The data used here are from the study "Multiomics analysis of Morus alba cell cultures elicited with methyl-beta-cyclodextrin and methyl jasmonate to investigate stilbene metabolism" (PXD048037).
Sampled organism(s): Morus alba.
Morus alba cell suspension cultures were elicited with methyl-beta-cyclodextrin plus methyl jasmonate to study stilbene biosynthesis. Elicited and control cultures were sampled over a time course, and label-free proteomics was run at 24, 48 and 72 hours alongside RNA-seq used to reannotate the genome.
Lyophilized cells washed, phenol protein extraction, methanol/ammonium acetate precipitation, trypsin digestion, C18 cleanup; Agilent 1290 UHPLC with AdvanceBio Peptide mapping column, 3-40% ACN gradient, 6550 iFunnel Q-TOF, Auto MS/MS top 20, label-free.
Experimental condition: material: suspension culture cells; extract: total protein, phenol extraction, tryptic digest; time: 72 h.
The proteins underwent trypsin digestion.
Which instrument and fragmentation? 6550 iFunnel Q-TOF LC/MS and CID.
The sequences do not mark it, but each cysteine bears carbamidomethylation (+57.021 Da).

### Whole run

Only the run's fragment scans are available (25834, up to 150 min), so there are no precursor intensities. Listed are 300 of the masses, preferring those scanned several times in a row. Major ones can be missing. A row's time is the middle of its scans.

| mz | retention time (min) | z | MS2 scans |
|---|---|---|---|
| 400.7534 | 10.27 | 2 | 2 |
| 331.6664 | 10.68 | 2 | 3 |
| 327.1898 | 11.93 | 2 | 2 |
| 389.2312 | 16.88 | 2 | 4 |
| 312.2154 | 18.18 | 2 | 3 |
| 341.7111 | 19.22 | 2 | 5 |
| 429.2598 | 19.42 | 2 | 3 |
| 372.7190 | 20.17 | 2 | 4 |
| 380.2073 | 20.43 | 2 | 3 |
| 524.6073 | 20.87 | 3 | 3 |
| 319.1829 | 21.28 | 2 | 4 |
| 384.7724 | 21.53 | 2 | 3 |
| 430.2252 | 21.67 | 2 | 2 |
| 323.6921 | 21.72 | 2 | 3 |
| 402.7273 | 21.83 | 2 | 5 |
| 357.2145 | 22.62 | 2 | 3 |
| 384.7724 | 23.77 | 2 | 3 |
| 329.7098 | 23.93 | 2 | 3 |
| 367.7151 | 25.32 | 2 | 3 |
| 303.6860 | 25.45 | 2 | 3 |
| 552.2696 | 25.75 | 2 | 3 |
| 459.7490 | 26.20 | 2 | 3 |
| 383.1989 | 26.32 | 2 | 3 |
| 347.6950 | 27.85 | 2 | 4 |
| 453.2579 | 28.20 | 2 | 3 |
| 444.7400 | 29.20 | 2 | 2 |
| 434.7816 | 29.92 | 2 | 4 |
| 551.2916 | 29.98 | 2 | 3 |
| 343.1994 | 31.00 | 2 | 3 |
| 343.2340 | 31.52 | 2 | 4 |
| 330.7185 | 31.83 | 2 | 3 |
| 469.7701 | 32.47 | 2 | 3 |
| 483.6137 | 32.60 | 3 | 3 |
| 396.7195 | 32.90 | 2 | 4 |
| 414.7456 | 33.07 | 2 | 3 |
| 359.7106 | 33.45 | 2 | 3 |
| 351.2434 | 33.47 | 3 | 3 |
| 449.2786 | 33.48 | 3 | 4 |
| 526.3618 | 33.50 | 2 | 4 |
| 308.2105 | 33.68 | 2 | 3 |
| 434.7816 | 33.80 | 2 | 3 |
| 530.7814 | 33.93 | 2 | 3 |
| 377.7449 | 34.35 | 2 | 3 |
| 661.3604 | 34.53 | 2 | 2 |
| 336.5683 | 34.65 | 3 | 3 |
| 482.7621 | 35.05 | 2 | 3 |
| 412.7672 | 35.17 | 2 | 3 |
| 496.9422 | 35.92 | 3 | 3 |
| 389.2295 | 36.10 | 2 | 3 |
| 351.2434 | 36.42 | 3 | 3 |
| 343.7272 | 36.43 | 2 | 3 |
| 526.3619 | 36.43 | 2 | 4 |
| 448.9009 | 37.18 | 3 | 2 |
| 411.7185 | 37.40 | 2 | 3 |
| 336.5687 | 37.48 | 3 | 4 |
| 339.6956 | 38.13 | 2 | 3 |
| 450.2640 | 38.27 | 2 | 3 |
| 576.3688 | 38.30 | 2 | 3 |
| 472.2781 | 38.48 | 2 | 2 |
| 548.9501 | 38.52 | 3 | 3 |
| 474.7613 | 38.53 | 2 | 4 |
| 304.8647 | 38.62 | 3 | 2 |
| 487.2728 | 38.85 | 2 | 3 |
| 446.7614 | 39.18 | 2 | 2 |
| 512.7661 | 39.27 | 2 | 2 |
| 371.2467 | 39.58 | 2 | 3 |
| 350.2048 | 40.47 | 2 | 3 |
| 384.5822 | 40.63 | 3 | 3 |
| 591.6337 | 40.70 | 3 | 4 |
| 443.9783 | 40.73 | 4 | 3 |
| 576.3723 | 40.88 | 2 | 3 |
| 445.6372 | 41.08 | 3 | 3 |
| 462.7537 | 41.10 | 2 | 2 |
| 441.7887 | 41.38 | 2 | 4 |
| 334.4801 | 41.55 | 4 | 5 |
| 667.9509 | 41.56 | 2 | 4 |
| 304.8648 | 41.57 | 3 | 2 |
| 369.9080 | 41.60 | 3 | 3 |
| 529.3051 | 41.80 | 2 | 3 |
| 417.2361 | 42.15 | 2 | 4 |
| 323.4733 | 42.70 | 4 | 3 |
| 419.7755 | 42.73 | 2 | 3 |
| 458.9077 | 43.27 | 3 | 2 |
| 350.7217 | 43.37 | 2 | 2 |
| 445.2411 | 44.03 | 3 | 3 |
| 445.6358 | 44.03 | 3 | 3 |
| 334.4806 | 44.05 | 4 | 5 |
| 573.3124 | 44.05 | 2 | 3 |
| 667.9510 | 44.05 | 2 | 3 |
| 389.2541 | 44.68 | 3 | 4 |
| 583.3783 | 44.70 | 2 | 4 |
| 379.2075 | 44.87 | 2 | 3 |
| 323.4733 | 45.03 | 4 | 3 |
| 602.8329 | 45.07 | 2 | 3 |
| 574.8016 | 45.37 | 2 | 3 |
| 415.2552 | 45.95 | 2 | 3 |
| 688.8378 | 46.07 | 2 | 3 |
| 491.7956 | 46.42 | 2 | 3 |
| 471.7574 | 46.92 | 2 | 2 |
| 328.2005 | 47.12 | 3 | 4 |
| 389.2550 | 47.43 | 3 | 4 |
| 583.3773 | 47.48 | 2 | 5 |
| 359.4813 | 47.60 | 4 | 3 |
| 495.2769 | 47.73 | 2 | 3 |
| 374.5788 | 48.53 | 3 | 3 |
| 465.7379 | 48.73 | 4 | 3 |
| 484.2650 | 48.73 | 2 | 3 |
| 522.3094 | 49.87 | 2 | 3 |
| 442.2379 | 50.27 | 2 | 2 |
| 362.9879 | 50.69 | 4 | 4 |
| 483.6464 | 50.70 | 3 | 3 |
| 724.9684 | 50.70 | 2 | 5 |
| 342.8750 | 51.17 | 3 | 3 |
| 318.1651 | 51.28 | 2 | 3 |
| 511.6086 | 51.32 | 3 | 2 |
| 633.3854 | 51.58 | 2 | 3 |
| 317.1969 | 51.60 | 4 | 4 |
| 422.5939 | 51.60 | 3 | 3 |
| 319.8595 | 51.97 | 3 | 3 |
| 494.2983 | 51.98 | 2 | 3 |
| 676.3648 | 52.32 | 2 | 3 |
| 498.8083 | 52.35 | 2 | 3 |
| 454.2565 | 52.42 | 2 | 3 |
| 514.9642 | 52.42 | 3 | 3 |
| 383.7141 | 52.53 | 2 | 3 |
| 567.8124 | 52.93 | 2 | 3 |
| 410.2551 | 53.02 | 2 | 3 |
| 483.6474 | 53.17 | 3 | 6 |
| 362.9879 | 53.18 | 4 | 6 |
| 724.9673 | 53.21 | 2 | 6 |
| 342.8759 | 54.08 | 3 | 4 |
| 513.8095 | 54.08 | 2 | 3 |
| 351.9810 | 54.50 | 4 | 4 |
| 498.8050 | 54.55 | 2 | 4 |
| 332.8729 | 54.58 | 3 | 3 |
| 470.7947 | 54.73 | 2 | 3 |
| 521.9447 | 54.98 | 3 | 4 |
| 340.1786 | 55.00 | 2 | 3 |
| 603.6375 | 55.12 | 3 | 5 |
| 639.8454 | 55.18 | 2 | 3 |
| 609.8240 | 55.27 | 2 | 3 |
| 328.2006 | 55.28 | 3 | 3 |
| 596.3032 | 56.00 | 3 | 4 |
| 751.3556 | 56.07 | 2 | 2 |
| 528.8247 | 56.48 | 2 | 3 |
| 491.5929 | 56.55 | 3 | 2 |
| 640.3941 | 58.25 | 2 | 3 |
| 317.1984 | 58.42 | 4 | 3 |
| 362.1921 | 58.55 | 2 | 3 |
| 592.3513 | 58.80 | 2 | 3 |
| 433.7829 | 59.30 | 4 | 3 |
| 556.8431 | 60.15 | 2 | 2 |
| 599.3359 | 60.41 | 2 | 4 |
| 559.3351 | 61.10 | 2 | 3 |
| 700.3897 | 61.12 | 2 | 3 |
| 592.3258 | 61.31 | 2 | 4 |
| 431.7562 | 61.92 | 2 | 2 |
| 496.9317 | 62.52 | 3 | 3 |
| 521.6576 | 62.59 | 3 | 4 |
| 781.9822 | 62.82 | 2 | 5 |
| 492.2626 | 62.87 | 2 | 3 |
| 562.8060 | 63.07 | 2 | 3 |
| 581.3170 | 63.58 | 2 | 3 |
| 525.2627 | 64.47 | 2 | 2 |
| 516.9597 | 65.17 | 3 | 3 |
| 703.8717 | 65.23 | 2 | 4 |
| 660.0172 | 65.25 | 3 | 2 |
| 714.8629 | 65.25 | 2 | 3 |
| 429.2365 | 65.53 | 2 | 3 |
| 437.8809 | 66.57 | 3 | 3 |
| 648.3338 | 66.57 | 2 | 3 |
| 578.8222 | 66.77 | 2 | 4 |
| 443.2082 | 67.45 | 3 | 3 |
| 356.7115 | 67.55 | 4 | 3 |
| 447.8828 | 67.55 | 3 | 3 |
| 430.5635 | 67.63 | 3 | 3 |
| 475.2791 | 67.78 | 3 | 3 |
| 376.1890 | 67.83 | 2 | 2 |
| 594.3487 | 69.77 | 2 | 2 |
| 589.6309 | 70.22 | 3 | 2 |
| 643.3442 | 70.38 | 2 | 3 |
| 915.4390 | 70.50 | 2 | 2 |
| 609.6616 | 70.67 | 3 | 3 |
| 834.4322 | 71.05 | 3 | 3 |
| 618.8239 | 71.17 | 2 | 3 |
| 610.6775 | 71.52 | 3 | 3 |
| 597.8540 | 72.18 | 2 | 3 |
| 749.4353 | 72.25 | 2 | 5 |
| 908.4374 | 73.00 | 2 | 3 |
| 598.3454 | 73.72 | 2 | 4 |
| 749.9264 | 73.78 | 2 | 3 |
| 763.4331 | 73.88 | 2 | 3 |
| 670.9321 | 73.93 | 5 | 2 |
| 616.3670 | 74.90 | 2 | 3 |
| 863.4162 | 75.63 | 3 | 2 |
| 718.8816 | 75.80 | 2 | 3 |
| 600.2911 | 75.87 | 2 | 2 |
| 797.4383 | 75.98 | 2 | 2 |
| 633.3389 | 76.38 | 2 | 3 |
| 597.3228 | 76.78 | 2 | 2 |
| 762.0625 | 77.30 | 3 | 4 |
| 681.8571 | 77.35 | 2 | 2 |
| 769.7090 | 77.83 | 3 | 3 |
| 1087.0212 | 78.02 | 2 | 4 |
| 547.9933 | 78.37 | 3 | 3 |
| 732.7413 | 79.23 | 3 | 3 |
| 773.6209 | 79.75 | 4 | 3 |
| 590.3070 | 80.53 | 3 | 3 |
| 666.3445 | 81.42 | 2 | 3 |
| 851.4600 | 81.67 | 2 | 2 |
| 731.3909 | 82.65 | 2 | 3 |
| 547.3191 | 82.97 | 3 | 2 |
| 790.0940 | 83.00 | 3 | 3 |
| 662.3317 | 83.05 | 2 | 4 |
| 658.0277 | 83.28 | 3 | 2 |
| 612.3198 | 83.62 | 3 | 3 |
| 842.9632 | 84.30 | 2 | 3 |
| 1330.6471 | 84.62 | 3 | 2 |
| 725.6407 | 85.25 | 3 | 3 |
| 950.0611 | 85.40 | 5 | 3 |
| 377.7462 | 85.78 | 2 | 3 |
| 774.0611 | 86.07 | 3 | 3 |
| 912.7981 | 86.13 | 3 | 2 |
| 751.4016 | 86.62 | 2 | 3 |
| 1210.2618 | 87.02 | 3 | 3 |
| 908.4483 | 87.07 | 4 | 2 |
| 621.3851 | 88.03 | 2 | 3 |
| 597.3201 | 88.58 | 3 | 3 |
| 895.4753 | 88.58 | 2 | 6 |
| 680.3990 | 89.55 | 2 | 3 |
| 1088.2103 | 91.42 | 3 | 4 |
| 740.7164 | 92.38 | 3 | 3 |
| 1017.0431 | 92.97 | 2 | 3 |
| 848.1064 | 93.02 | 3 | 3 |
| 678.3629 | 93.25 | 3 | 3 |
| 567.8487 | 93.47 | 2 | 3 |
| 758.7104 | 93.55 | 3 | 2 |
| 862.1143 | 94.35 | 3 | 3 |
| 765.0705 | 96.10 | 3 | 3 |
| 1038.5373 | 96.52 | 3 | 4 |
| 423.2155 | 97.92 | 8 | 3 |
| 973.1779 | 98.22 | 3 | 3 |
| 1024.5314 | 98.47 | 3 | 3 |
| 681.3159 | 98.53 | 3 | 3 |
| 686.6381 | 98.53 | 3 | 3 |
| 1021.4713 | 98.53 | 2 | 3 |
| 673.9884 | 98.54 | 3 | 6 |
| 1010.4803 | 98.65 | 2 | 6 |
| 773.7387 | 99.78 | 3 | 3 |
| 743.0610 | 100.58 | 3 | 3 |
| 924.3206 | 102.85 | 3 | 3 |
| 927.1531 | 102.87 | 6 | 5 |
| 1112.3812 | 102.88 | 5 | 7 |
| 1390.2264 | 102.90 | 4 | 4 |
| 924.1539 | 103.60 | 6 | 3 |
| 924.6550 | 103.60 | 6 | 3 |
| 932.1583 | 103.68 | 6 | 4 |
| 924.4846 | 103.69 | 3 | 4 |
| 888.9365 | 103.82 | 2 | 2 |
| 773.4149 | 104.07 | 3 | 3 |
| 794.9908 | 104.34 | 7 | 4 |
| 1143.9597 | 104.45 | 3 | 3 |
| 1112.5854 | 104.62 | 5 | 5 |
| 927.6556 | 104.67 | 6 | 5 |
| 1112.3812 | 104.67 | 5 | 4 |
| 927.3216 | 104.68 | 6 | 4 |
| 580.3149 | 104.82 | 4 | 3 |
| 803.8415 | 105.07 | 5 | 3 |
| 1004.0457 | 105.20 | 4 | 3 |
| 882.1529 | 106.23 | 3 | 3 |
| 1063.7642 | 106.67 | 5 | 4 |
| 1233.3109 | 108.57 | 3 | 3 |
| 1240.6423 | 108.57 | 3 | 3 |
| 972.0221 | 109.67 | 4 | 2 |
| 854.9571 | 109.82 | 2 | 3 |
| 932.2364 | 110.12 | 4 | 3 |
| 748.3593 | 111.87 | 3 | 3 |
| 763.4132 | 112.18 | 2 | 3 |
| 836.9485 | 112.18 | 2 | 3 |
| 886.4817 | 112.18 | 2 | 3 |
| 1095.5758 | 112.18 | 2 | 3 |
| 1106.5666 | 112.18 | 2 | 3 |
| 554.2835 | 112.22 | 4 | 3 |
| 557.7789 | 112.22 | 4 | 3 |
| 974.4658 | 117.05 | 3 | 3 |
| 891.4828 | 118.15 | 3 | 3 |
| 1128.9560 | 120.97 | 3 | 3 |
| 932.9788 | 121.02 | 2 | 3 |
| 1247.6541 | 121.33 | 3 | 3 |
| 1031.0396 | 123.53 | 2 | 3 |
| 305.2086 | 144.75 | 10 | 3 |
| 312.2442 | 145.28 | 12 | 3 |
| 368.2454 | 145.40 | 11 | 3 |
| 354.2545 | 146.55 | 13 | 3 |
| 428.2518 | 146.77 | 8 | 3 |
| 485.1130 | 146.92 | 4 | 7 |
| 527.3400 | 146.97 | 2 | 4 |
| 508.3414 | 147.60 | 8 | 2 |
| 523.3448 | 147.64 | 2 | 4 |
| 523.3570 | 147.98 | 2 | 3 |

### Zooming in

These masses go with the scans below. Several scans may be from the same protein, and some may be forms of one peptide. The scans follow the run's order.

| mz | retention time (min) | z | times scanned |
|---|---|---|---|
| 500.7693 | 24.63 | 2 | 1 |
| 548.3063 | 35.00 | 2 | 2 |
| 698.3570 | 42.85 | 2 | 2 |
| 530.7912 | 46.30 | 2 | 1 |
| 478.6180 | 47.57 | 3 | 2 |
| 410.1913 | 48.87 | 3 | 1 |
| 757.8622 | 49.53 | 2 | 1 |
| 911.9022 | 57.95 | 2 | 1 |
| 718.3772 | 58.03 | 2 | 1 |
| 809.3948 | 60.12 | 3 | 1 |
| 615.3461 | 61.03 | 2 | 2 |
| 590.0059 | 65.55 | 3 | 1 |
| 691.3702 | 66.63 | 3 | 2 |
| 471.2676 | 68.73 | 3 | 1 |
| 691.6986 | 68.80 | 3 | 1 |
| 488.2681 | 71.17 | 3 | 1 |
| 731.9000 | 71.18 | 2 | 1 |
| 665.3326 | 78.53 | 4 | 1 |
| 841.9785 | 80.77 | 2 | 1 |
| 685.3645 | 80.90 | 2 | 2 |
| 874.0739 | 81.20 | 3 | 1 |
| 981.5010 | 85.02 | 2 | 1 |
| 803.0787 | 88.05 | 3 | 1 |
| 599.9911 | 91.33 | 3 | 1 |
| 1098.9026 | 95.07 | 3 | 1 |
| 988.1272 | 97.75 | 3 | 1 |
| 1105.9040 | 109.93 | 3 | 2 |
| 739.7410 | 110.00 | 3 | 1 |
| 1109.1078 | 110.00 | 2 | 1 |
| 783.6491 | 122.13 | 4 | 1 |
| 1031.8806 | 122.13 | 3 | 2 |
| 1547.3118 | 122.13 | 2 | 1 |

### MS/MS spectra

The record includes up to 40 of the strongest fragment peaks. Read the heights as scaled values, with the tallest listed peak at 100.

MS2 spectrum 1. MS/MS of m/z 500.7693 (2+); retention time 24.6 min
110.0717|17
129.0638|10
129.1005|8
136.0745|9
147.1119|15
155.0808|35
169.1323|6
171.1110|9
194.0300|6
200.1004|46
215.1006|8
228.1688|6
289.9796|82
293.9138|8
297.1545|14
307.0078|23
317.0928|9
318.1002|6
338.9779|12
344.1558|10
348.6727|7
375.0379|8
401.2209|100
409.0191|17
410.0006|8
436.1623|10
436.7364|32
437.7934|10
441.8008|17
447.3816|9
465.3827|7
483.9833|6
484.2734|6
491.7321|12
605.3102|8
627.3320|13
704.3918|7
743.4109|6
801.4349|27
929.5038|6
Rank 1: AGAPVDETIK [almost certain, 99%]
From: a variant or close relative of 6-phosphogluconate dehydrogenase, decarboxylating (L484_026532, W9QZ41, Morus notabilis)
Peak annotations: y1 +K (147.1119); y5 (605.3102); y6 +V (704.3918); y7 +P (801.4349); y7²⁺ (401.2209); y8²⁺ +A (436.7364); y9 +G (929.5038); b2 +AG (129.0638); b3 +A (200.1004); b4 +P (297.1545); y1-H2O (129.1005); int(VD) (215.1006)

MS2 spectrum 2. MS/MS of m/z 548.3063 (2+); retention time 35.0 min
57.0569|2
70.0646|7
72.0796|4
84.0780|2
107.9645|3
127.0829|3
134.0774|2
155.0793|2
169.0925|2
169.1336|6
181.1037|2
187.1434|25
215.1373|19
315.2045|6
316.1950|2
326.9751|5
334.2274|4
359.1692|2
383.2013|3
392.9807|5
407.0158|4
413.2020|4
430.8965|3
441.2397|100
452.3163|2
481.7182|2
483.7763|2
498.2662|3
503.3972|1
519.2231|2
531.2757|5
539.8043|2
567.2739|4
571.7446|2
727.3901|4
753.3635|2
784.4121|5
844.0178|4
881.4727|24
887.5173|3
Rank 1: TLPGPVTDPAK [almost certain, 99%]
From: Glutamine synthetase (L484_001109, W9SNP7, Morus notabilis)
Peak annotations: y3 +PAK (315.2045); y5 +TD (531.2757); y7 +PV (727.3901); y8 +G (784.4121); y9 +P (881.4727); y9²⁺ (441.2397); b2 +TL (215.1373); y4-NH3 (413.2020); a2 (187.1434); int(PG) (155.0793); int(PGPVTD) (567.2739); immonium P (70.0646); immonium V (72.0796)

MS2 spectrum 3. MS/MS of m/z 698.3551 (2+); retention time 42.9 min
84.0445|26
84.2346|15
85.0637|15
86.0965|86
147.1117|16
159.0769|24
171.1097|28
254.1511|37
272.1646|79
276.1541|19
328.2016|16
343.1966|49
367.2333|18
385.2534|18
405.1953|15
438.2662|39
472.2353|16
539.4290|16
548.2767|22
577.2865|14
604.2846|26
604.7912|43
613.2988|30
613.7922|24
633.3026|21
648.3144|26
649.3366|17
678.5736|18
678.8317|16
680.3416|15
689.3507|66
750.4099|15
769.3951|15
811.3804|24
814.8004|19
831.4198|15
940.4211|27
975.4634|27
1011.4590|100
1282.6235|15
Rank 1: IGTLAEYTAAEEK [almost certain, 99%]
From: Quinone oxidoreductase-like protein (L484_020498, W9SPT9, Morus notabilis)
Peak annotations: y1 +K (147.1117); y2 +E (276.1541); y3 +E (405.1953); y6 +TAA (648.3144); y7 +Y (811.3804); y8 +E (940.4211); y9 +A (1011.4590); y11²⁺ +TL (613.2988); y12 +G (1282.6235); b2 +IG (171.1097); y11-NH3²⁺ (604.7912); y12-NH3²⁺ (633.3026); b3-H2O (254.1511); b4-H2O (367.2333); b5-H2O (438.2662); b8-H2O (831.4198); p-H2O²⁺ (689.3507); int(GT) (159.0769); int(GTLA) (343.1966); immonium E-H2O (84.0445); immonium L/I (86.0965)

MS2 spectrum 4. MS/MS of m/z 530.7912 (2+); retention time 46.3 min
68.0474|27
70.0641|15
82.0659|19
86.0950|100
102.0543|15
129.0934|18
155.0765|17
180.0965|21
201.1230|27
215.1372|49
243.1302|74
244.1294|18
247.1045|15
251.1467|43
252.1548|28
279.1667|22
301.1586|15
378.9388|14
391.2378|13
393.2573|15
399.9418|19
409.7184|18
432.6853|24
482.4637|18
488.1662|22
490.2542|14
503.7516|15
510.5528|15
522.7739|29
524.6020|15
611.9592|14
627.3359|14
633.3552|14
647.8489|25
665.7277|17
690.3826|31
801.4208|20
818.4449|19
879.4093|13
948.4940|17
Rank 1: LEQGIEMLK [almost certain, 98%]
From: YTH domain-containing family protein (L484_010443, W9QXI1, Morus notabilis)
Peak annotations: y3 +MLK (391.2378); y5 +IE (633.3552); y6 +G (690.3826); y7 +Q (818.4449); y7²⁺ (409.7184); b2 +LE (243.1302); y7-NH3 (801.4208); a2 (215.1372); immonium L/I (86.0950); immonium E (102.0543)

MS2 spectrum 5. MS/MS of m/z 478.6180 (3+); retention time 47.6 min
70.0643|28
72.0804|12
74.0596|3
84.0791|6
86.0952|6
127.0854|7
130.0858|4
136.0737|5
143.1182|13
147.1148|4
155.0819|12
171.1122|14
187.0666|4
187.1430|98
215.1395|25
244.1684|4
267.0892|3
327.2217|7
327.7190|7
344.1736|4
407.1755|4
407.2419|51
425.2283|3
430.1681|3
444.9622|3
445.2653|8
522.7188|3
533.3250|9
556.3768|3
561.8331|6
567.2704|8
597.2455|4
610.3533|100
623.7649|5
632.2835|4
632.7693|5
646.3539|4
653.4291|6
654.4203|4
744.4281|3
Relative to scan 2, this peptide measures about 338.23 Da heavier. Shared peaks include that scan's b2. Moved by the same mass, divided by the ion's charge: scan 2's y3 to 653.4291 (y6 here), y9²⁺ to 610.3533 (y12²⁺ here).
Rank 1: TLPGPVTDPAKLPK [almost certain, 99%]
From: Glutamine synthetase (L484_001109, W9SNP7, Morus notabilis)
Peak annotations: y1 +K (147.1148); y1²⁺ (74.0596); y2 +P (244.1684); y5 +AKL (556.3768); y6 +P (653.4291); y6²⁺ (327.2217); y10²⁺ (533.3250); y11²⁺ +G (561.8331); y12²⁺ +P (610.3533); y12³⁺ (407.2419); b2 +TL (215.1395); y1-NH3 (130.0858); a2 (187.1430); int(PG-CO) (127.0854); int(PG) (155.0819); immonium P (70.0643); immonium V (72.0804); immonium L/I (86.0952)

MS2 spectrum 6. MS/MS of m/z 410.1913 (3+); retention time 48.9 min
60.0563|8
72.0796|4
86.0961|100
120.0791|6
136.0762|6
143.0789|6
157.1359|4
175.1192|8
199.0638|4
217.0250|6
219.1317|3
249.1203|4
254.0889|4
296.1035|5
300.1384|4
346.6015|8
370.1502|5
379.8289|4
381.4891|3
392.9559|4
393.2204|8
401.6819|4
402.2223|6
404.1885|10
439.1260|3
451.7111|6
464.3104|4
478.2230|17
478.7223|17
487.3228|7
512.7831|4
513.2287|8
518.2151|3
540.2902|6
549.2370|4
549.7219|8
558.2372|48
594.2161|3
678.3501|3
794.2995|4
Rank 1: ICYDHFAFR [almost certain, 98%]
From: 2-oxoadipate dioxygenase/decarboxylase (L484_021088, W9R1L8, Morus notabilis)
Peak annotations: y1 +R (175.1192); y3 +AF (393.2204); y4 +F (540.2902); y7²⁺ +YDH (478.2230); y8²⁺ +C (558.2372); y8-H2O²⁺ (549.2370); y8-NH3²⁺ (549.7219); p-H2O³⁺ (404.1885); int(CYD) (439.1260); immonium L/I (86.0961); immonium F (120.0791); immonium Y (136.0762); y7²⁺+i (478.7223)

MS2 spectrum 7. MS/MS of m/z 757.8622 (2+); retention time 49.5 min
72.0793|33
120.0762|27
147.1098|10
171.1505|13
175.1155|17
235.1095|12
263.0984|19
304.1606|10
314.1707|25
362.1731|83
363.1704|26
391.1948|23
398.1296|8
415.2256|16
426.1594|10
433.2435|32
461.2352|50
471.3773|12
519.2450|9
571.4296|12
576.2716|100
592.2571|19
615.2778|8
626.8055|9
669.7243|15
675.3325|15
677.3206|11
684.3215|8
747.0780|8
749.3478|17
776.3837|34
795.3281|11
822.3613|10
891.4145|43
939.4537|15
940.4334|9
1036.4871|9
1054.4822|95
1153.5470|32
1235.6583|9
Rank 1: FDVVYDTVGQSER [almost certain, 99%]
From: Quinone oxidoreductase-like protein (L484_020498, W9SPT9, Morus notabilis)
Peak annotations: y1 +R (175.1155); y2 +E (304.1606); y3 +S (391.1948); y4 +Q (519.2450); y5 +G (576.2716); y6 +V (675.3325); y7 +T (776.3837); y8 +D (891.4145); y9 +Y (1054.4822); y10 +V (1153.5470); y11²⁺ +V (626.8055); y12²⁺ +D (684.3215); b2 +FD (263.0984); b3 +V (362.1731); b4 +V (461.2352); b8 (939.4537); y9-H2O (1036.4871); b7-H2O (822.3613); a2 (235.1095); a4 (433.2435); p-NH3²⁺ (749.3478); int(DVV) (314.1707); immonium V (72.0793)

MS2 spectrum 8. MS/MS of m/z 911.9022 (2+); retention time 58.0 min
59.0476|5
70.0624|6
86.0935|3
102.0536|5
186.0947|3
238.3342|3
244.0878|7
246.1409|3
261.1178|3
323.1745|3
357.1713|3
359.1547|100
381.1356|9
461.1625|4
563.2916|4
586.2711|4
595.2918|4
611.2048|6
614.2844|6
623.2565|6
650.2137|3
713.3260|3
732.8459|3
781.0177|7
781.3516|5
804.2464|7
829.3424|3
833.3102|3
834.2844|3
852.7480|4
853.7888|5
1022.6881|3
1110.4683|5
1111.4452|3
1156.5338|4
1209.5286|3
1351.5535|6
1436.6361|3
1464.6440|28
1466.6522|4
Rank 1: DLQQEVTDGDVEIPQD + a sodium ion in place of a proton (+21.982 Da) (site open) [about even, 40%]
From: 60S ribosomal protein L12 (L484_007651, W9R6G5, Morus notabilis), if the peptide is right
Peak annotations: y3 +PQD (359.1547); y5 +E(na)I (623.2565); y10 (1110.4683); y11 +V (1209.5286); y13 +QE (1466.6522); b3 +DLQ (357.1713); b5 +QE (614.2844); b12 (1351.5535); b13 +I (1464.6440); immonium P (70.0624); immonium L/I (86.0935); immonium E (102.0536)

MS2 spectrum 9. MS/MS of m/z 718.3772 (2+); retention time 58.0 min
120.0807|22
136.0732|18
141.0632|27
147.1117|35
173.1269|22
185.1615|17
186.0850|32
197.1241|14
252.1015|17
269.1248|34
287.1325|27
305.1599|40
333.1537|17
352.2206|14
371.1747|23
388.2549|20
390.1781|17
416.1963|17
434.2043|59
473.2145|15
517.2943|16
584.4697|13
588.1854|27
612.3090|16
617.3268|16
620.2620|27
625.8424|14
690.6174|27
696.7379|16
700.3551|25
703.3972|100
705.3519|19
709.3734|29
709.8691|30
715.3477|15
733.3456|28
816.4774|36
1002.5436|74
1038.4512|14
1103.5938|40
Rank 1: GGAFTGEISVEQLK [almost certain, 99%]
From: Triosephosphate isomerase (L484_024951, W9R6S4, Morus notabilis)
Peak annotations: y1 +K (147.1117); y3 +QL (388.2549); y4 +E (517.2943); y6 +SV (703.3972); y7 +I (816.4774); y9 +GE (1002.5436); y10 +T (1103.5938); y11²⁺ +F (625.8424); b3 +GGA (186.0850); b4 +F (333.1537); b5 +T (434.2043); b7 +GE (620.2620); b8 +I (733.3456); y11-NH3²⁺ (617.3268); b5-H2O (416.1963); b6-H2O (473.2145); b8-H2O (715.3477); a4 (305.1599); a8 (705.3519); p-H2O²⁺ (709.3734); p-NH3²⁺ (709.8691); immonium F (120.0807)

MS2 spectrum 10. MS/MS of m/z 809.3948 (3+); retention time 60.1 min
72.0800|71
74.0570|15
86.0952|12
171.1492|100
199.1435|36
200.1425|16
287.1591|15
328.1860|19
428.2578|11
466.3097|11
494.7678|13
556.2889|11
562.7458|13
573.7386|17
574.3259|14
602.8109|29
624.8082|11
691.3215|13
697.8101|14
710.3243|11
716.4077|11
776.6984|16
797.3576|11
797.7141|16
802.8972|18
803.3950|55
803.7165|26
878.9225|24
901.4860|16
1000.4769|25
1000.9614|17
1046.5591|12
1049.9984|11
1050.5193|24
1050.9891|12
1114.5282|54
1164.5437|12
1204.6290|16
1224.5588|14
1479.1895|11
Rank 1: VVEVNEELNSSPGLINSSPYEK + a sodium ion in place of a proton (+21.982 Da) (site open) [about even, 40%]
From: Glycine cleavage system H protein (L484_009633, W9RF35, Morus notabilis), if the peptide is right
Peak annotations: y6 (710.3243); y11 (1204.6290); y11²⁺ (602.8109); y15²⁺ (803.3950); y16²⁺ +E(na) (878.9225); y18²⁺ +NE (1000.4769); y19²⁺ +V (1049.9984); y20²⁺ +E (1114.5282); b2 +VV (199.1435); b3 +E (328.1860); a2 (171.1492); p-NH3³⁺ (803.7165); immonium V (72.0800); immonium L/I (86.0952)

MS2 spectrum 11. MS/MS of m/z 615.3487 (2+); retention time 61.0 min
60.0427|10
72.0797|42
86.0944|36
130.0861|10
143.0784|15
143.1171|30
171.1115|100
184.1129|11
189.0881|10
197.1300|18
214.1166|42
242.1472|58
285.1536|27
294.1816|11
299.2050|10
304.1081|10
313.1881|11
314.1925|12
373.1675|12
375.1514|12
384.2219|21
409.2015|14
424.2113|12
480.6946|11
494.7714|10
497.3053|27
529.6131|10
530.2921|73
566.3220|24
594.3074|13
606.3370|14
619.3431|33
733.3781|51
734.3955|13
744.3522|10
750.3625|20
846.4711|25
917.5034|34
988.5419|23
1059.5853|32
Rank 1: VAAAALNPIDFK [almost certain, 99%]
From: Quinone oxidoreductase-like protein (L484_020498, W9SPT9, Morus notabilis)
Peak annotations: y2 +FK (294.1816); y3 +D (409.2015); y5 +PI (619.3431); y6 +N (733.3781); y7 +L (846.4711); y8 +A (917.5034); y9 +A (988.5419); y9²⁺ (494.7714); y10 +A (1059.5853); y10²⁺ (530.2921); b2 +VA (171.1115); b3 +A (242.1472); b4 +A (313.1881); b5 +A (384.2219); b6 +L (497.3053); y1-NH3 (130.0861); a2 (143.1171); p-H2O²⁺ (606.3370); int(AAA) (214.1166); int(AAAA) (285.1536); immonium V (72.0797); immonium L/I (86.0944)

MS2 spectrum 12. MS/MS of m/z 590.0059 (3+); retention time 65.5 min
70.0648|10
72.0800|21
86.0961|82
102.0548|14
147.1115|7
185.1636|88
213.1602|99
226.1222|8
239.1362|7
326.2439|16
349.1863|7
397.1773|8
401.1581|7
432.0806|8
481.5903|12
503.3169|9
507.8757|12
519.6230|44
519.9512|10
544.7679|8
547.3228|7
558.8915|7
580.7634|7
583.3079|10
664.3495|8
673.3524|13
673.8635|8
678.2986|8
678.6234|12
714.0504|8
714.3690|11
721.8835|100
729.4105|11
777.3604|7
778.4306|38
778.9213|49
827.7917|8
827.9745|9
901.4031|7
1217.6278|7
Rank 1: LVLPQFNNLPEKEVK [almost certain, 99%]
From: 2-oxoadipate dioxygenase/decarboxylase (L484_021088, W9R1L8, Morus notabilis)
Peak annotations: y1 +K (147.1115); y4 +KEV (503.3169); y6 +PE (729.4105); y11²⁺ (673.3524); y12²⁺ +P (721.8835); y12³⁺ (481.5903); y13²⁺ +L (778.4306); y14²⁺ +V (827.9745); b2 +LV (213.1602); b3 +L (326.2439); y11-H2O²⁺ (664.3495); a2 (185.1636); int(PEKEV) (583.3079); immonium P (70.0648); immonium V (72.0800); immonium L/I (86.0961); immonium E (102.0548)

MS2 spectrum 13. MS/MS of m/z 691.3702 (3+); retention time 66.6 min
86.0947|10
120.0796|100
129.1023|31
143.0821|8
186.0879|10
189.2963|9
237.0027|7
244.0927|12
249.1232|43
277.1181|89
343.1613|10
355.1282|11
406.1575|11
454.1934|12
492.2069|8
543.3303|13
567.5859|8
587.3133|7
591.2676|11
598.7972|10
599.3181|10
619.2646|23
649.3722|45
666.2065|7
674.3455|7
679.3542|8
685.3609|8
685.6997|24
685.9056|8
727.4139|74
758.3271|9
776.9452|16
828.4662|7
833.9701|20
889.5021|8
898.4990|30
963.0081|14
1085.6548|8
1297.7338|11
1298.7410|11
Rank 1: FEENVGVPDLKEDQVLIK [highly likely, 90%]
From: Quinone oxidoreductase-like protein (L484_020498, W9SPT9, Morus notabilis)
Peak annotations: y9 (1085.6548); y9²⁺ (543.3303); y11 +PD (1297.7338); y11²⁺ (649.3722); y13²⁺ +GV (727.4139); y14²⁺ +V (776.9452); y15²⁺ +N (833.9701); y16²⁺ +E (898.4990); y17²⁺ +E (963.0081); b2 +FE (277.1181); b3 +E (406.1575); b5 +NV (619.2646); y1-H2O (129.1023); y16-H2O²⁺ (889.5021); b7-NH3 (758.3271); a2 (249.1232); p-H2O³⁺ (685.3609); p-NH3³⁺ (685.6997); int(EN) (244.0927); int(ENV) (343.1613); immonium L/I (86.0947); immonium F (120.0796); y11+i (1298.7410)

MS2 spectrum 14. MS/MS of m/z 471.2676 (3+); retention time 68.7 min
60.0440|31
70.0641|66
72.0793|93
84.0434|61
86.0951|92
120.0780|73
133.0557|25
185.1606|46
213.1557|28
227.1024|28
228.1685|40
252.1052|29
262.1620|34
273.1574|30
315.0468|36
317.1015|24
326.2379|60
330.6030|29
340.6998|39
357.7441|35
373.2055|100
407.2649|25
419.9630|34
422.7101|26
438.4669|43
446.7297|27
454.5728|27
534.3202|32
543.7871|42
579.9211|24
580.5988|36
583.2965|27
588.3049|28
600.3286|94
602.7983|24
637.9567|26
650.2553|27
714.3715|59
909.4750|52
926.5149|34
Compared with scan 12, this peptide measures about 356.21 Da lighter. The peaks in common include scan 12's b2 and b3. Shifted by that mass, divided by the ion's charge: that scan's y6 to 373.2055 (y3 here), y12²⁺ to 543.7871 (y9²⁺ here).
Rank 1: LVLPQFNNLPEK [highly likely, 90%]
From: 2-oxoadipate dioxygenase/decarboxylase (L484_021088, W9R1L8, Morus notabilis)
Peak annotations: y3 +PEK (373.2055); y5 +NL (600.3286); y6 +N (714.3715); y9²⁺ +PQF (543.7871); b2 +LV (213.1557); b3 +L (326.2379); b8 (926.5149); y5-NH3 (583.2965); y7-NH3²⁺ (422.7101); b5-NH3 (534.3202); b8-NH3 (909.4750); a2 (185.1606); int(PE) (227.1024); immonium P (70.0641); immonium V (72.0793); immonium E-H2O (84.0434); immonium L/I (86.0951); immonium F (120.0780)

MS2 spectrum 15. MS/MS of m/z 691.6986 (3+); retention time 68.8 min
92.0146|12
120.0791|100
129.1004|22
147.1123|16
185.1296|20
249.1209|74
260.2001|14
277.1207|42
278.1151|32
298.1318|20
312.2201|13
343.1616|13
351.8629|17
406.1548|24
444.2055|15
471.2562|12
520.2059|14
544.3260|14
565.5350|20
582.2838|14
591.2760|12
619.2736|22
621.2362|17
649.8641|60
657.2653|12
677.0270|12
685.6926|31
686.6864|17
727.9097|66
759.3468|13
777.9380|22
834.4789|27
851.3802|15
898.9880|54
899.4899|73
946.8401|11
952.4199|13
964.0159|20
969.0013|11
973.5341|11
Compared with scan 13, the neutral mass is about 0.99 Da heavier. Shared peaks include scan 13's b2, b3 and b5. Shifted by that mass, divided by the ion's charge: that scan's y11²⁺ to 649.8641, y13²⁺ to 727.9097, y15²⁺ to 834.4789, y16²⁺ to 898.9880.
Rank 1: FEENVGVPDLKEDQ(deam)VLIK [more likely than not, 80%]
From: Quinone oxidoreductase-like protein (L484_020498, W9SPT9, Morus notabilis), if the peptide is right
Peak annotations: y1 +K (147.1123); y2 +I (260.2001); y11²⁺ (649.8641); y13²⁺ +GV (727.9097); y15²⁺ +NV (834.4789); y16²⁺ +E (898.9880); b2 +FE (277.1207); b3 +E (406.1548); b4 +N (520.2059); b5 +V (619.2736); a2 (249.1209); a5 (591.2760); p-H2O³⁺ (685.6926); int(ENV) (343.1616); immonium F (120.0791); y16²⁺+i (899.4899)

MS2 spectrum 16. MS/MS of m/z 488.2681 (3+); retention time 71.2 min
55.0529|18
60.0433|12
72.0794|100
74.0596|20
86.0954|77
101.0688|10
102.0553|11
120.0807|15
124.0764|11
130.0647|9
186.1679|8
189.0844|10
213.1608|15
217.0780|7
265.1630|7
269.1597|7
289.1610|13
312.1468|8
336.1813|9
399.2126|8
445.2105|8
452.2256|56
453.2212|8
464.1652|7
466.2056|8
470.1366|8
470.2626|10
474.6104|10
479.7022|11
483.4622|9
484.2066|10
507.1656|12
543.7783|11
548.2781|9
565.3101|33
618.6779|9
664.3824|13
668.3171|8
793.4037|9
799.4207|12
Rank 1: AGIVEISEVIYNR [highly likely, 90%]
From: 31 kDa ribonucleoprotein (L484_018949, W9RV57, Morus notabilis)
Peak annotations: y2 +NR (289.1610); y3 +Y (452.2256); y4 +I (565.3101); y5 +V (664.3824); b5 (470.2626); b8 +ISE (799.4207); y4-NH3 (548.2781); int(IV) (213.1608); immonium S (60.0433); immonium V (72.0794); immonium L/I (86.0954); immonium E (102.0553)

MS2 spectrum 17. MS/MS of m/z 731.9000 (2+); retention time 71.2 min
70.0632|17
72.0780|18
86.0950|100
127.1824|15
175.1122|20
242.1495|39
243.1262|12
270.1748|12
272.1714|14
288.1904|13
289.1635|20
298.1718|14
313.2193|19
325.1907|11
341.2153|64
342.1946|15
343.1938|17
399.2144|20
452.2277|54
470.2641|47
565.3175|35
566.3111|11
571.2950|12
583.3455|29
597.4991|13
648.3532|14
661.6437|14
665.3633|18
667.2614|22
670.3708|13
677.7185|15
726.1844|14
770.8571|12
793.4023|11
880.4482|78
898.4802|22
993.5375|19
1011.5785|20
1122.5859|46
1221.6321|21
Same neutral mass as scan 16, at another charge and at about the same time. The peaks in common include scan 16's b5, y2, y3 and y4.
Rank 1: AGIVEISEVIYNR [almost certain, 99%]
From: 31 kDa ribonucleoprotein (L484_018949, W9RV57, Morus notabilis)
Peak annotations: y2 +NR (289.1635); y3 +Y (452.2277); y4 +I (565.3175); y7 +SEV (880.4482); y8 +I (993.5375); y9 +E (1122.5859); y10 +V (1221.6321); b3 +AGI (242.1495); b4 +V (341.2153); b5 +E (470.2641); b6 +I (583.3455); b7 +S (670.3708); b9 +EV (898.4802); b10 +I (1011.5785); immonium V (72.0780); immonium L/I (86.0950)

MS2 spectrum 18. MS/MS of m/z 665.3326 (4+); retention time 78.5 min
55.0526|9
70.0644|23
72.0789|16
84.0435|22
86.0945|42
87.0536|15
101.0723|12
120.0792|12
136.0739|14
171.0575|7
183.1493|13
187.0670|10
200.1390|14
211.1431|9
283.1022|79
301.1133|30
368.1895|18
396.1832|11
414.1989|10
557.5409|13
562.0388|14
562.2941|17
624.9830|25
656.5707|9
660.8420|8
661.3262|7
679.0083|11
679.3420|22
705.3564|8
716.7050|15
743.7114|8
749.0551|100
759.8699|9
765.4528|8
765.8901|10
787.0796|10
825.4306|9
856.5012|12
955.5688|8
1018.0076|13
Rank 1: EGNLPLYGFHDPESFVQSIQKPR [highly likely, 85%]
From: 6-phosphogluconate dehydrogenase, decarboxylating (L484_026532, W9QZ41, Morus notabilis)
Peak annotations: y7 (856.5012); y8 +V (955.5688); y13²⁺ (765.8901); y17²⁺ (1018.0076); y17³⁺ (679.0083); y18³⁺ +L (716.7050); y19³⁺ +P (749.0551); b3 +EGN (301.1133); b4 +L (414.1989); y14-H2O²⁺ (825.4306); b3-H2O (283.1022); b4-H2O (396.1832); p-H2O⁴⁺ (660.8420); int(LP-CO) (183.1493); int(LP) (211.1431); immonium P (70.0644); immonium V (72.0789); immonium E-H2O (84.0435); immonium L/I (86.0945); immonium Q (101.0723); immonium F (120.0792); immonium Y (136.0739); y17³⁺+i (679.3420)

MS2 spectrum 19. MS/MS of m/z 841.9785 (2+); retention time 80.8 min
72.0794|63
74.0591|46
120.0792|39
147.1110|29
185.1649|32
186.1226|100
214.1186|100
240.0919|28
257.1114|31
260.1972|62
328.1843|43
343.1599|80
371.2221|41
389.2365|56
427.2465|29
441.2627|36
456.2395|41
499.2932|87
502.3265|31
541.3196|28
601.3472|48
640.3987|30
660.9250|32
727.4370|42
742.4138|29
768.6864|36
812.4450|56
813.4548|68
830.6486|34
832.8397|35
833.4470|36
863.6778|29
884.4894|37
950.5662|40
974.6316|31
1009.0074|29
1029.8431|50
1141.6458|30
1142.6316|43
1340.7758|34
Rank 1: NVELEQQLNLLELK [highly likely, 90%]
From: Uncharacterized protein (L484_009331, W9R374, Morus notabilis)
Peak annotations: y1 +K (147.1110); y2 +L (260.1972); y3 +E (389.2365); y4 +L (502.3265); y11 (1340.7758); b2 +NV (214.1186); b3 +E (343.1599); b4 +L (456.2395); y3-H2O (371.2221); y9-NH3²⁺ (541.3196); a2 (186.1226); p-NH3²⁺ (833.4470); immonium V (72.0794)

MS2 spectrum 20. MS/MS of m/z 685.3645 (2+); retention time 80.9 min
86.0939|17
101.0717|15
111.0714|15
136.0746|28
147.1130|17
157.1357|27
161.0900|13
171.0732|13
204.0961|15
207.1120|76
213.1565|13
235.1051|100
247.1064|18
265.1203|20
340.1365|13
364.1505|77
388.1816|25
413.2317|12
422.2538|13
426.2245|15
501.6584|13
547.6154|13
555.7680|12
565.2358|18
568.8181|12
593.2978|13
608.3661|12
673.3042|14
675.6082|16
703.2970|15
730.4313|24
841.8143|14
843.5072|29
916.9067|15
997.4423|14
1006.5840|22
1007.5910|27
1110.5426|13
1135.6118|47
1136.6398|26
Rank 1: AYEYIEDILLK [almost certain, 99%]
From: 6-phosphogluconate dehydrogenase, decarboxylating (L484_026532, W9QZ41, Morus notabilis)
Peak annotations: y1 +K (147.1130); y6 (730.4313); y7 +I (843.5072); y8 +Y (1006.5840); y9 +E (1135.6118); b2 +AY (235.1051); b3 +E (364.1505); b8 (997.4423); b9 +L (1110.5426); a2 (207.1120); immonium L/I (86.0939); immonium Y (136.0746); y8+i (1007.5910)

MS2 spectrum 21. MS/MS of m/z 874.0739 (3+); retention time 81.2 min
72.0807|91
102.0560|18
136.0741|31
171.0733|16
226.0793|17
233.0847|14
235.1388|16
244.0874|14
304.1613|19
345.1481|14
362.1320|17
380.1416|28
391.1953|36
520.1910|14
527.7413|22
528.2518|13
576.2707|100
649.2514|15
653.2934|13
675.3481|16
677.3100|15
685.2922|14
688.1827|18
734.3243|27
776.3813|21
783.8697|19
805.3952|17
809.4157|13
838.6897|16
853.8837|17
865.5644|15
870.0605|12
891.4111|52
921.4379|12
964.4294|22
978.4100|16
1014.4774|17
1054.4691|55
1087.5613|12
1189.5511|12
Relative to scan 7, the neutral mass is about 1105.49 Da heavier. Shared peaks include that scan's y2, y3, y5, y6, y7, y8 and y9.
Rank 1: ENFEELSEKFDVVYDTVGQSER [highly likely, 90%]
From: Quinone oxidoreductase-like protein (L484_020498, W9SPT9, Morus notabilis)
Peak annotations: y2 +ER (304.1613); y3 +S (391.1953); y5 +GQ (576.2707); y6 +V (675.3481); y7 +T (776.3813); y8 +D (891.4111); y9 +Y (1054.4691); y9²⁺ (527.7413); b5 (649.2514); b8 +LSE (978.4100); b12²⁺ (734.3243); b13²⁺ +V (783.8697); y16-NH3²⁺ (921.4379); b2-H2O (226.0793); b16-H2O²⁺ (964.4294); b17-NH3²⁺ (1014.4774); a1 (102.0560); int(YDT-H2O) (362.1320); int(YDT) (380.1416); immonium V (72.0807); immonium Y (136.0741)

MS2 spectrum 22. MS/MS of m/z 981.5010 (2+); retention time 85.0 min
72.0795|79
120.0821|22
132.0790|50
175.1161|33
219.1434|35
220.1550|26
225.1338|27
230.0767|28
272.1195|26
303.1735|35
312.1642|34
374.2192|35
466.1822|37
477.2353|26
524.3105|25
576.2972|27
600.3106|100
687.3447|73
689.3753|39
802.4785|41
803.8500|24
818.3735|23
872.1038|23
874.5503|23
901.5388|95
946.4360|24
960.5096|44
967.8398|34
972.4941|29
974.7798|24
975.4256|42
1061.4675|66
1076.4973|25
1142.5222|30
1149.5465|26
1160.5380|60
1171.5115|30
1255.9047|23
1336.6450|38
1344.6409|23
Rank 1: VFISELLVDQMSPEAQR [almost certain, 99%]
From: 2-oxoadipate dioxygenase/decarboxylase (L484_021088, W9R1L8, Morus notabilis)
Peak annotations: y1 +R (175.1161); y2 +Q (303.1735); y3 +A (374.2192); y5 +PE (600.3106); y6 +S (687.3447); y7 +M (818.3735); y8 +Q (946.4360); y9 +D (1061.4675); y10 +V (1160.5380); b5 (576.2972); b6 +L (689.3753); b7 +L (802.4785); b8 +V (901.5388); y10-H2O (1142.5222); p-H2O²⁺ (972.4941); int(FISE) (477.2353); immonium V (72.0795); immonium F (120.0821)

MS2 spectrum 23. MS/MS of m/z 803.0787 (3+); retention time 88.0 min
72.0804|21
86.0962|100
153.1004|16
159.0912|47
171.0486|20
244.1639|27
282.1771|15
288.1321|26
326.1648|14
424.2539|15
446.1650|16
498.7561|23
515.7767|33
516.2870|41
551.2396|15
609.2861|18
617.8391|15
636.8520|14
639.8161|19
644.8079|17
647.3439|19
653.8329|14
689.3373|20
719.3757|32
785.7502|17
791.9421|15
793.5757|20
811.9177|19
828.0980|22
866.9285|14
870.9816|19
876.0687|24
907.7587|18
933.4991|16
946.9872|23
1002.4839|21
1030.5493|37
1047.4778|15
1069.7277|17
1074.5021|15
Rank 1: WTVQQAAELSVAAPTIAASLDSR, carrying a sodium ion in place of a proton (+21.982 Da) at an undetermined site [about even, 40%]
From: a variant or close relative of 6-phosphogluconate dehydrogenase, decarboxylating (L484_026532, W9QZ41, Morus notabilis), if the peptide is right
Peak annotations: y7 (719.3757); y9 +TI (933.4991); y10 +P (1030.5493); y10²⁺ (515.7767); y16²⁺ (811.9177); y19²⁺ +QAA (946.9872); b2 +WT (288.1321); immonium V (72.0804); immonium L/I (86.0962); immonium W (159.0912)

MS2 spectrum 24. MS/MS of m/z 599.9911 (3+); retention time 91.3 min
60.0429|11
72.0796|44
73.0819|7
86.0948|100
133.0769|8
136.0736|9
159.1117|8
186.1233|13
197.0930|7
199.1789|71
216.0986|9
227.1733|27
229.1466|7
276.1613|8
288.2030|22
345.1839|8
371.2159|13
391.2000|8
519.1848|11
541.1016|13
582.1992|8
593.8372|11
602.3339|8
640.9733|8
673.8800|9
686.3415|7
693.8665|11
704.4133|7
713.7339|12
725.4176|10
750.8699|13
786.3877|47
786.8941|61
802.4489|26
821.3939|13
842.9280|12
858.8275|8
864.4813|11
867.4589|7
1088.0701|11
Rank 1: no peptide assigned

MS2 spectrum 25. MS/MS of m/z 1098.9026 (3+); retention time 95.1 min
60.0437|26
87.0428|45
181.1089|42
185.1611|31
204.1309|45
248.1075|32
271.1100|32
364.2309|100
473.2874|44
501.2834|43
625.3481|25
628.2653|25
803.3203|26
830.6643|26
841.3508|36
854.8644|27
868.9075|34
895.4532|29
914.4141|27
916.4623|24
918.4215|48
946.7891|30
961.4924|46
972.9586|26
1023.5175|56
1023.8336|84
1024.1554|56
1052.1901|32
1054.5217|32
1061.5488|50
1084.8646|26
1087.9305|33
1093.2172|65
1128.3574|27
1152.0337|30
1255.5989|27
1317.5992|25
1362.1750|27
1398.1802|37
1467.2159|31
Rank 1: no reliable match

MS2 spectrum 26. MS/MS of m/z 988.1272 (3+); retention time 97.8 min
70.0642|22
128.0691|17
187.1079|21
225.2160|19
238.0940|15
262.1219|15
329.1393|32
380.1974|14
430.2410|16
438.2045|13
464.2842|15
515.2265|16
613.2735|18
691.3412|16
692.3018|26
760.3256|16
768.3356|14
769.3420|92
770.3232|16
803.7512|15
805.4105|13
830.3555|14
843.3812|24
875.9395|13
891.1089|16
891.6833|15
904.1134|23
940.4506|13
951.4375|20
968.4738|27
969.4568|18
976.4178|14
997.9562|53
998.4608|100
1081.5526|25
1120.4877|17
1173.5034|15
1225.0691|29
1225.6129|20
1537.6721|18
Rank 1: DVNWPLGWPVGGFPGPQGPYYCGAGADK [about even, 60%]
From: Glutamine synthetase (L484_001109, W9SNP7, Morus notabilis), if the peptide is right
Peak annotations: y13²⁺ (692.3018); y15 +PG (1537.6721); y15²⁺ (769.3420); y20²⁺ (997.9562); b3 +DVN (329.1393); b4 +W (515.2265); b8 (968.4738); y15-H2O²⁺ (760.3256); b8-NH3 (951.4375); a2 (187.1079); immonium P (70.0642); y20²⁺+i (998.4608)

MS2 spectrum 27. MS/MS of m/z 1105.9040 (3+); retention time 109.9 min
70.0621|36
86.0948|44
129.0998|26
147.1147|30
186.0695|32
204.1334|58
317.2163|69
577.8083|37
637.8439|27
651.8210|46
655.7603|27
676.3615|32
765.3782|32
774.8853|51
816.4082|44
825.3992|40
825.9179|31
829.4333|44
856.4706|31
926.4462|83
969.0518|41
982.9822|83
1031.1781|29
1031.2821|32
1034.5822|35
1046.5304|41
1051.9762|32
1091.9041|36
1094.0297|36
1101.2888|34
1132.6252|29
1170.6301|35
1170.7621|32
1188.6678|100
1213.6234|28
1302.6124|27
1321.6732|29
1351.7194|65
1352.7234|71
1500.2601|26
Rank 1: no reliable match

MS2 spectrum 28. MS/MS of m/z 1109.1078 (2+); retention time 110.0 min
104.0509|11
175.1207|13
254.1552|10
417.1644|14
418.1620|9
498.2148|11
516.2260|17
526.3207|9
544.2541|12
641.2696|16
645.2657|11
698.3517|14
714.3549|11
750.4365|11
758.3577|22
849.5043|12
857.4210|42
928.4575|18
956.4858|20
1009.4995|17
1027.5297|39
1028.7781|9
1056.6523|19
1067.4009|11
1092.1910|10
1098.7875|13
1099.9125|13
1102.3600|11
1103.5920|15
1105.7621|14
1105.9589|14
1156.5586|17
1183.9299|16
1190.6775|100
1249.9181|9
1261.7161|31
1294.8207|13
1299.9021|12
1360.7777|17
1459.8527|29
Rank 1: LESDVDVVVAPPFVYLDLVK [highly likely, 90%]
From: Triosephosphate isomerase (L484_024951, W9R6S4, Morus notabilis)
Peak annotations: y6 (750.4365); y7 +V (849.5043); y10 +PPF (1190.6775); y11 +A (1261.7161); y12 +V (1360.7777); y13 +V (1459.8527); b5 (544.2541); b7 +DV (758.3577); b8 +V (857.4210); b9 +V (956.4858); b10 +A (1027.5297); b6-H2O (641.2696)

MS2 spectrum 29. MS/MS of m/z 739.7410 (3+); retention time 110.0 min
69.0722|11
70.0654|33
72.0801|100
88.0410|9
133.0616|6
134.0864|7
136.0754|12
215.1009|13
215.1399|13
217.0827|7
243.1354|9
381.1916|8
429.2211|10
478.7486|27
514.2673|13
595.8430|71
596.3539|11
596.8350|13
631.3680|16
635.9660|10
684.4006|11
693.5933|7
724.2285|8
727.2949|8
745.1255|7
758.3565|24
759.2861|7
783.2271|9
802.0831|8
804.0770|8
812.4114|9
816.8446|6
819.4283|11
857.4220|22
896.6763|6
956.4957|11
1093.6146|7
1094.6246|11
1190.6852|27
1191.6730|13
Same neutral mass as scan 28, in a different charge state and at about the same time. The peaks in common include that scan's b7, b8, b9 and y10.
Rank 1: LESDVDVVVAPPFVYLDLVK [highly likely, 90%]
From: Triosephosphate isomerase (L484_024951, W9R6S4, Morus notabilis)
Peak annotations: y9 (1093.6146); y10 +P (1190.6852); y10²⁺ (595.8430); y11²⁺ +A (631.3680); b2 +LE (243.1354); b7 (758.3565); b8 +V (857.4220); b9 +V (956.4957); a2 (215.1399); int(DV) (215.1009); int(ES) (217.0827); immonium P (70.0654); immonium V (72.0801); immonium Y (136.0754)

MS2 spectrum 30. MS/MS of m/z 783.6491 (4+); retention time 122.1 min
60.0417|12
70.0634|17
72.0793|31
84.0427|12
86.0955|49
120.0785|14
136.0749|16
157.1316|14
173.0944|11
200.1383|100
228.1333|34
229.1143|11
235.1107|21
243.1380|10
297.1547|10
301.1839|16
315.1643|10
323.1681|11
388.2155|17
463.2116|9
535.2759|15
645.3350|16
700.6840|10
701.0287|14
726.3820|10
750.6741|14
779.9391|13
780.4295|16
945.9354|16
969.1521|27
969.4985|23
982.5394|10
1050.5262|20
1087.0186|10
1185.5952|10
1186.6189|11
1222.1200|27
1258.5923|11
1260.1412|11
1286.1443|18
Rank 1: NLSFVEAASLPLALETAYGGLELAQFSPGK + a potassium ion in place of a proton (+37.956 Da) (site open) [about even, 40%]
From: Quinone oxidoreductase-like protein (L484_020498, W9SPT9, Morus notabilis), if the peptide is right
Peak annotations: y3 +PGK (301.1839); y4 +S (388.2155); y5 +F (535.2759); y20²⁺ (1050.5262); y25²⁺ (1286.1443); b2 +NL (228.1333); b3 +S (315.1643); y6-H2O (645.3350); y6-H2O²⁺ (323.1681); y12-NH3 (1186.6189); b3-H2O (297.1547); a2 (200.1383); immonium P (70.0634); immonium V (72.0793); immonium E-H2O (84.0427); immonium L/I (86.0955); immonium F (120.0785); immonium Y (136.0749)

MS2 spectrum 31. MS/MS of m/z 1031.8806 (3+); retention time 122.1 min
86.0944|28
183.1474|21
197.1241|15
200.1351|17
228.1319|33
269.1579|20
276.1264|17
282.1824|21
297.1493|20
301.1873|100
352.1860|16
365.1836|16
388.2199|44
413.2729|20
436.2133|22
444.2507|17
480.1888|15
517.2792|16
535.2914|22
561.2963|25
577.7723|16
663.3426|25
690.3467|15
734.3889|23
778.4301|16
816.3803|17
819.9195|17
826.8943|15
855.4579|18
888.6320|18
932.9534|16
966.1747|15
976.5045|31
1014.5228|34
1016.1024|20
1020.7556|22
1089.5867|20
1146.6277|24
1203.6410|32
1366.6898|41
Rank 1: NLSFVEAASLPLALETAYGGLELAQFSPGK [highly likely, 90%]
From: Quinone oxidoreductase-like protein (L484_020498, W9SPT9, Morus notabilis)
Peak annotations: y3 +PGK (301.1873); y4 +S (388.2199); y5 +F (535.2914); y6 +Q (663.3426); y7 +A (734.3889); y9 +EL (976.5045); y10 +L (1089.5867); y11 +G (1146.6277); y12 +G (1203.6410); y13 +Y (1366.6898); b2 +NL (228.1319); b5 +SFV (561.2963); b6 +E (690.3467); y5-H2O (517.2792); b10-H2O (1014.5228); int(PLA) (282.1824); immonium L/I (86.0944)

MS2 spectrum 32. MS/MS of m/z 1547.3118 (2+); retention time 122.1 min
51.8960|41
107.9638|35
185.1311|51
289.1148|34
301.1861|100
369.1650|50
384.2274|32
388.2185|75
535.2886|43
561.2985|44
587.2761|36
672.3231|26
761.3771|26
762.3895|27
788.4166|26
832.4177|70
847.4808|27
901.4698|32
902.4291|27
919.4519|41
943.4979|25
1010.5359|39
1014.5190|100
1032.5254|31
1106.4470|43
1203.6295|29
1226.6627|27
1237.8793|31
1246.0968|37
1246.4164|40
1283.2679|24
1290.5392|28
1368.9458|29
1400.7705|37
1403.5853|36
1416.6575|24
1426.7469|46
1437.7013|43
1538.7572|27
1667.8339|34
The same neutral mass as scan 31, in a different charge state and at about the same time. Recurring here: scan 31's b5, y3, y4, y5 and y12.
Rank 1: NLSFVEAASLPLALETAYGGLELAQFSPGK [highly likely, 90%]
From: Quinone oxidoreductase-like protein (L484_020498, W9SPT9, Morus notabilis)
Peak annotations: y3 +PGK (301.1861); y4 +S (388.2185); y5 +F (535.2886); y8 +LAQ (847.4808); y12 (1203.6295); y15 +TAY (1538.7572); y16 +E (1667.8339); b5 (561.2985); b7 +EA (761.3771); b8 +A (832.4177); b9 +S (919.4519); b10 +L (1032.5254); b6-H2O (672.3231); b9-NH3 (902.4291); b10-H2O (1014.5190)

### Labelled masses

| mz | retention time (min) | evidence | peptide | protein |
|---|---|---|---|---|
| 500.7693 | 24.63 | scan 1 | AGAPVDETIK | a variant or close relative of 6-phosphogluconate dehydrogenase, decarboxylating (W9QZ41) |
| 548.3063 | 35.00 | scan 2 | TLPGPVTDPAK | Glutamine synthetase (W9SNP7) |
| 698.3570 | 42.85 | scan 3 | IGTLAEYTAAEEK | Quinone oxidoreductase-like protein (W9SPT9) |
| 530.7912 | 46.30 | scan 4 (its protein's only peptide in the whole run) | LEQGIEMLK | YTH domain-containing family protein (W9QXI1) (rests on one peptide) |
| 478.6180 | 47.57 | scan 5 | TLPGPVTDPAKLPK | Glutamine synthetase (W9SNP7) |
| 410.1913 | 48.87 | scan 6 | ICYDHFAFR | 2-oxoadipate dioxygenase/decarboxylase (W9R1L8) |
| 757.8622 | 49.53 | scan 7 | FDVVYDTVGQSER | Quinone oxidoreductase-like protein (W9SPT9) |
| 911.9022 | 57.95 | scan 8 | DLQQEVTDGDVEIPQD + a sodium ion in place of a proton (+21.982 Da) (site open) (only a guess) | 60S ribosomal protein L12 (W9R6G5), if the peptide is right |
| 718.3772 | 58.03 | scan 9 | GGAFTGEISVEQLK | Triosephosphate isomerase (W9R6S4) |
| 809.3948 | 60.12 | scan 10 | VVEVNEELNSSPGLINSSPYEK plus a sodium ion in place of a proton (+21.982 Da), site not determined (only a guess) | Glycine cleavage system H protein (W9RF35), if the peptide is right |
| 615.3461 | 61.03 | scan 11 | VAAAALNPIDFK | Quinone oxidoreductase-like protein (W9SPT9) |
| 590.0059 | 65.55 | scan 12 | LVLPQFNNLPEKEVK | 2-oxoadipate dioxygenase/decarboxylase (W9R1L8) |
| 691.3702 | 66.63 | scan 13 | FEENVGVPDLKEDQVLIK | Quinone oxidoreductase-like protein (W9SPT9) |
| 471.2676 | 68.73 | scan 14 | LVLPQFNNLPEK | 2-oxoadipate dioxygenase/decarboxylase (W9R1L8) |
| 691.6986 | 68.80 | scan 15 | FEENVGVPDLKEDQ(deam)VLIK (uncertain) | Quinone oxidoreductase-like protein (W9SPT9), if the peptide is right |
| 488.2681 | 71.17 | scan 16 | AGIVEISEVIYNR | 31 kDa ribonucleoprotein (W9RV57) |
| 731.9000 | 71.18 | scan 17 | AGIVEISEVIYNR | 31 kDa ribonucleoprotein (W9RV57) |
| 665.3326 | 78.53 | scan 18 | EGNLPLYGFHDPESFVQSIQKPR | 6-phosphogluconate dehydrogenase, decarboxylating (W9QZ41) |
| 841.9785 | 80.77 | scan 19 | NVELEQQLNLLELK | Uncharacterized protein (W9R374) |
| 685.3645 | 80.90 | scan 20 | AYEYIEDILLK | 6-phosphogluconate dehydrogenase, decarboxylating (W9QZ41) |
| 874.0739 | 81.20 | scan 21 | ENFEELSEKFDVVYDTVGQSER | Quinone oxidoreductase-like protein (W9SPT9) |
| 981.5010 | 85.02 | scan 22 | VFISELLVDQMSPEAQR | 2-oxoadipate dioxygenase/decarboxylase (W9R1L8) |
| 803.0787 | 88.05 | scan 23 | WTVQQAAELSVAAPTIAASLDSR with a sodium ion in place of a proton (+21.982 Da) (unlocalised) (only a guess) | a variant or close relative of 6-phosphogluconate dehydrogenase, decarboxylating (W9QZ41), if the peptide is right |
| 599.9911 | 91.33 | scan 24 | no label | - |
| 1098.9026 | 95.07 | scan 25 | no label | - |
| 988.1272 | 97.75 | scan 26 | DVNWPLGWPVGGFPGPQGPYYCGAGADK (uncertain) | Glutamine synthetase (W9SNP7), if the peptide is right |
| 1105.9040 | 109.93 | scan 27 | no label | - |
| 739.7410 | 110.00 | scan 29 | LESDVDVVVAPPFVYLDLVK | Triosephosphate isomerase (W9R6S4) |
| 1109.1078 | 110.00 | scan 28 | LESDVDVVVAPPFVYLDLVK | Triosephosphate isomerase (W9R6S4) |
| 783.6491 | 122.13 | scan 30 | NLSFVEAASLPLALETAYGGLELAQFSPGK plus a potassium ion in place of a proton (+37.956 Da), site not determined (only a guess) | Quinone oxidoreductase-like protein (W9SPT9), if the peptide is right |
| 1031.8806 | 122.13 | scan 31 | NLSFVEAASLPLALETAYGGLELAQFSPGK | Quinone oxidoreductase-like protein (W9SPT9) |
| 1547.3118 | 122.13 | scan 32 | NLSFVEAASLPLALETAYGGLELAQFSPGK | Quinone oxidoreductase-like protein (W9SPT9) |

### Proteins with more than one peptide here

- Scans 1, 18 and 20: 3 peptides of 6-phosphogluconate dehydrogenase, decarboxylating (L484_026532, W9QZ41, Morus notabilis) or of its close relatives. Scan 23 may belong here too.
- Scans 2 and 5: 2 peptides of Glutamine synthetase (L484_001109, W9SNP7, Morus notabilis). These scans cover residues 39-52 of its 327 residues. Scan 26 may belong here too.
- Scans 3, 7, 11, 13, 21, 31 and 32: 6 peptides of Quinone oxidoreductase-like protein (L484_020498, W9SPT9, Morus notabilis). These scans cover residues 25-54, 109-121, 129-158 and 212-233 of its 318 residues. Scans 15 and 30 may belong here too.
- Scans 6, 12, 14 and 22: 4 peptides of 2-oxoadipate dioxygenase/decarboxylase (L484_021088, W9R1L8, Morus notabilis). These scans cover residues 67-75, 135-151 and 285-299 of its 329 residues.
- Scans 9, 28 and 29: 2 peptides of Triosephosphate isomerase (L484_024951, W9R6S4, Morus notabilis). These scans cover residues 102-121 and 140-153 of its 324 residues.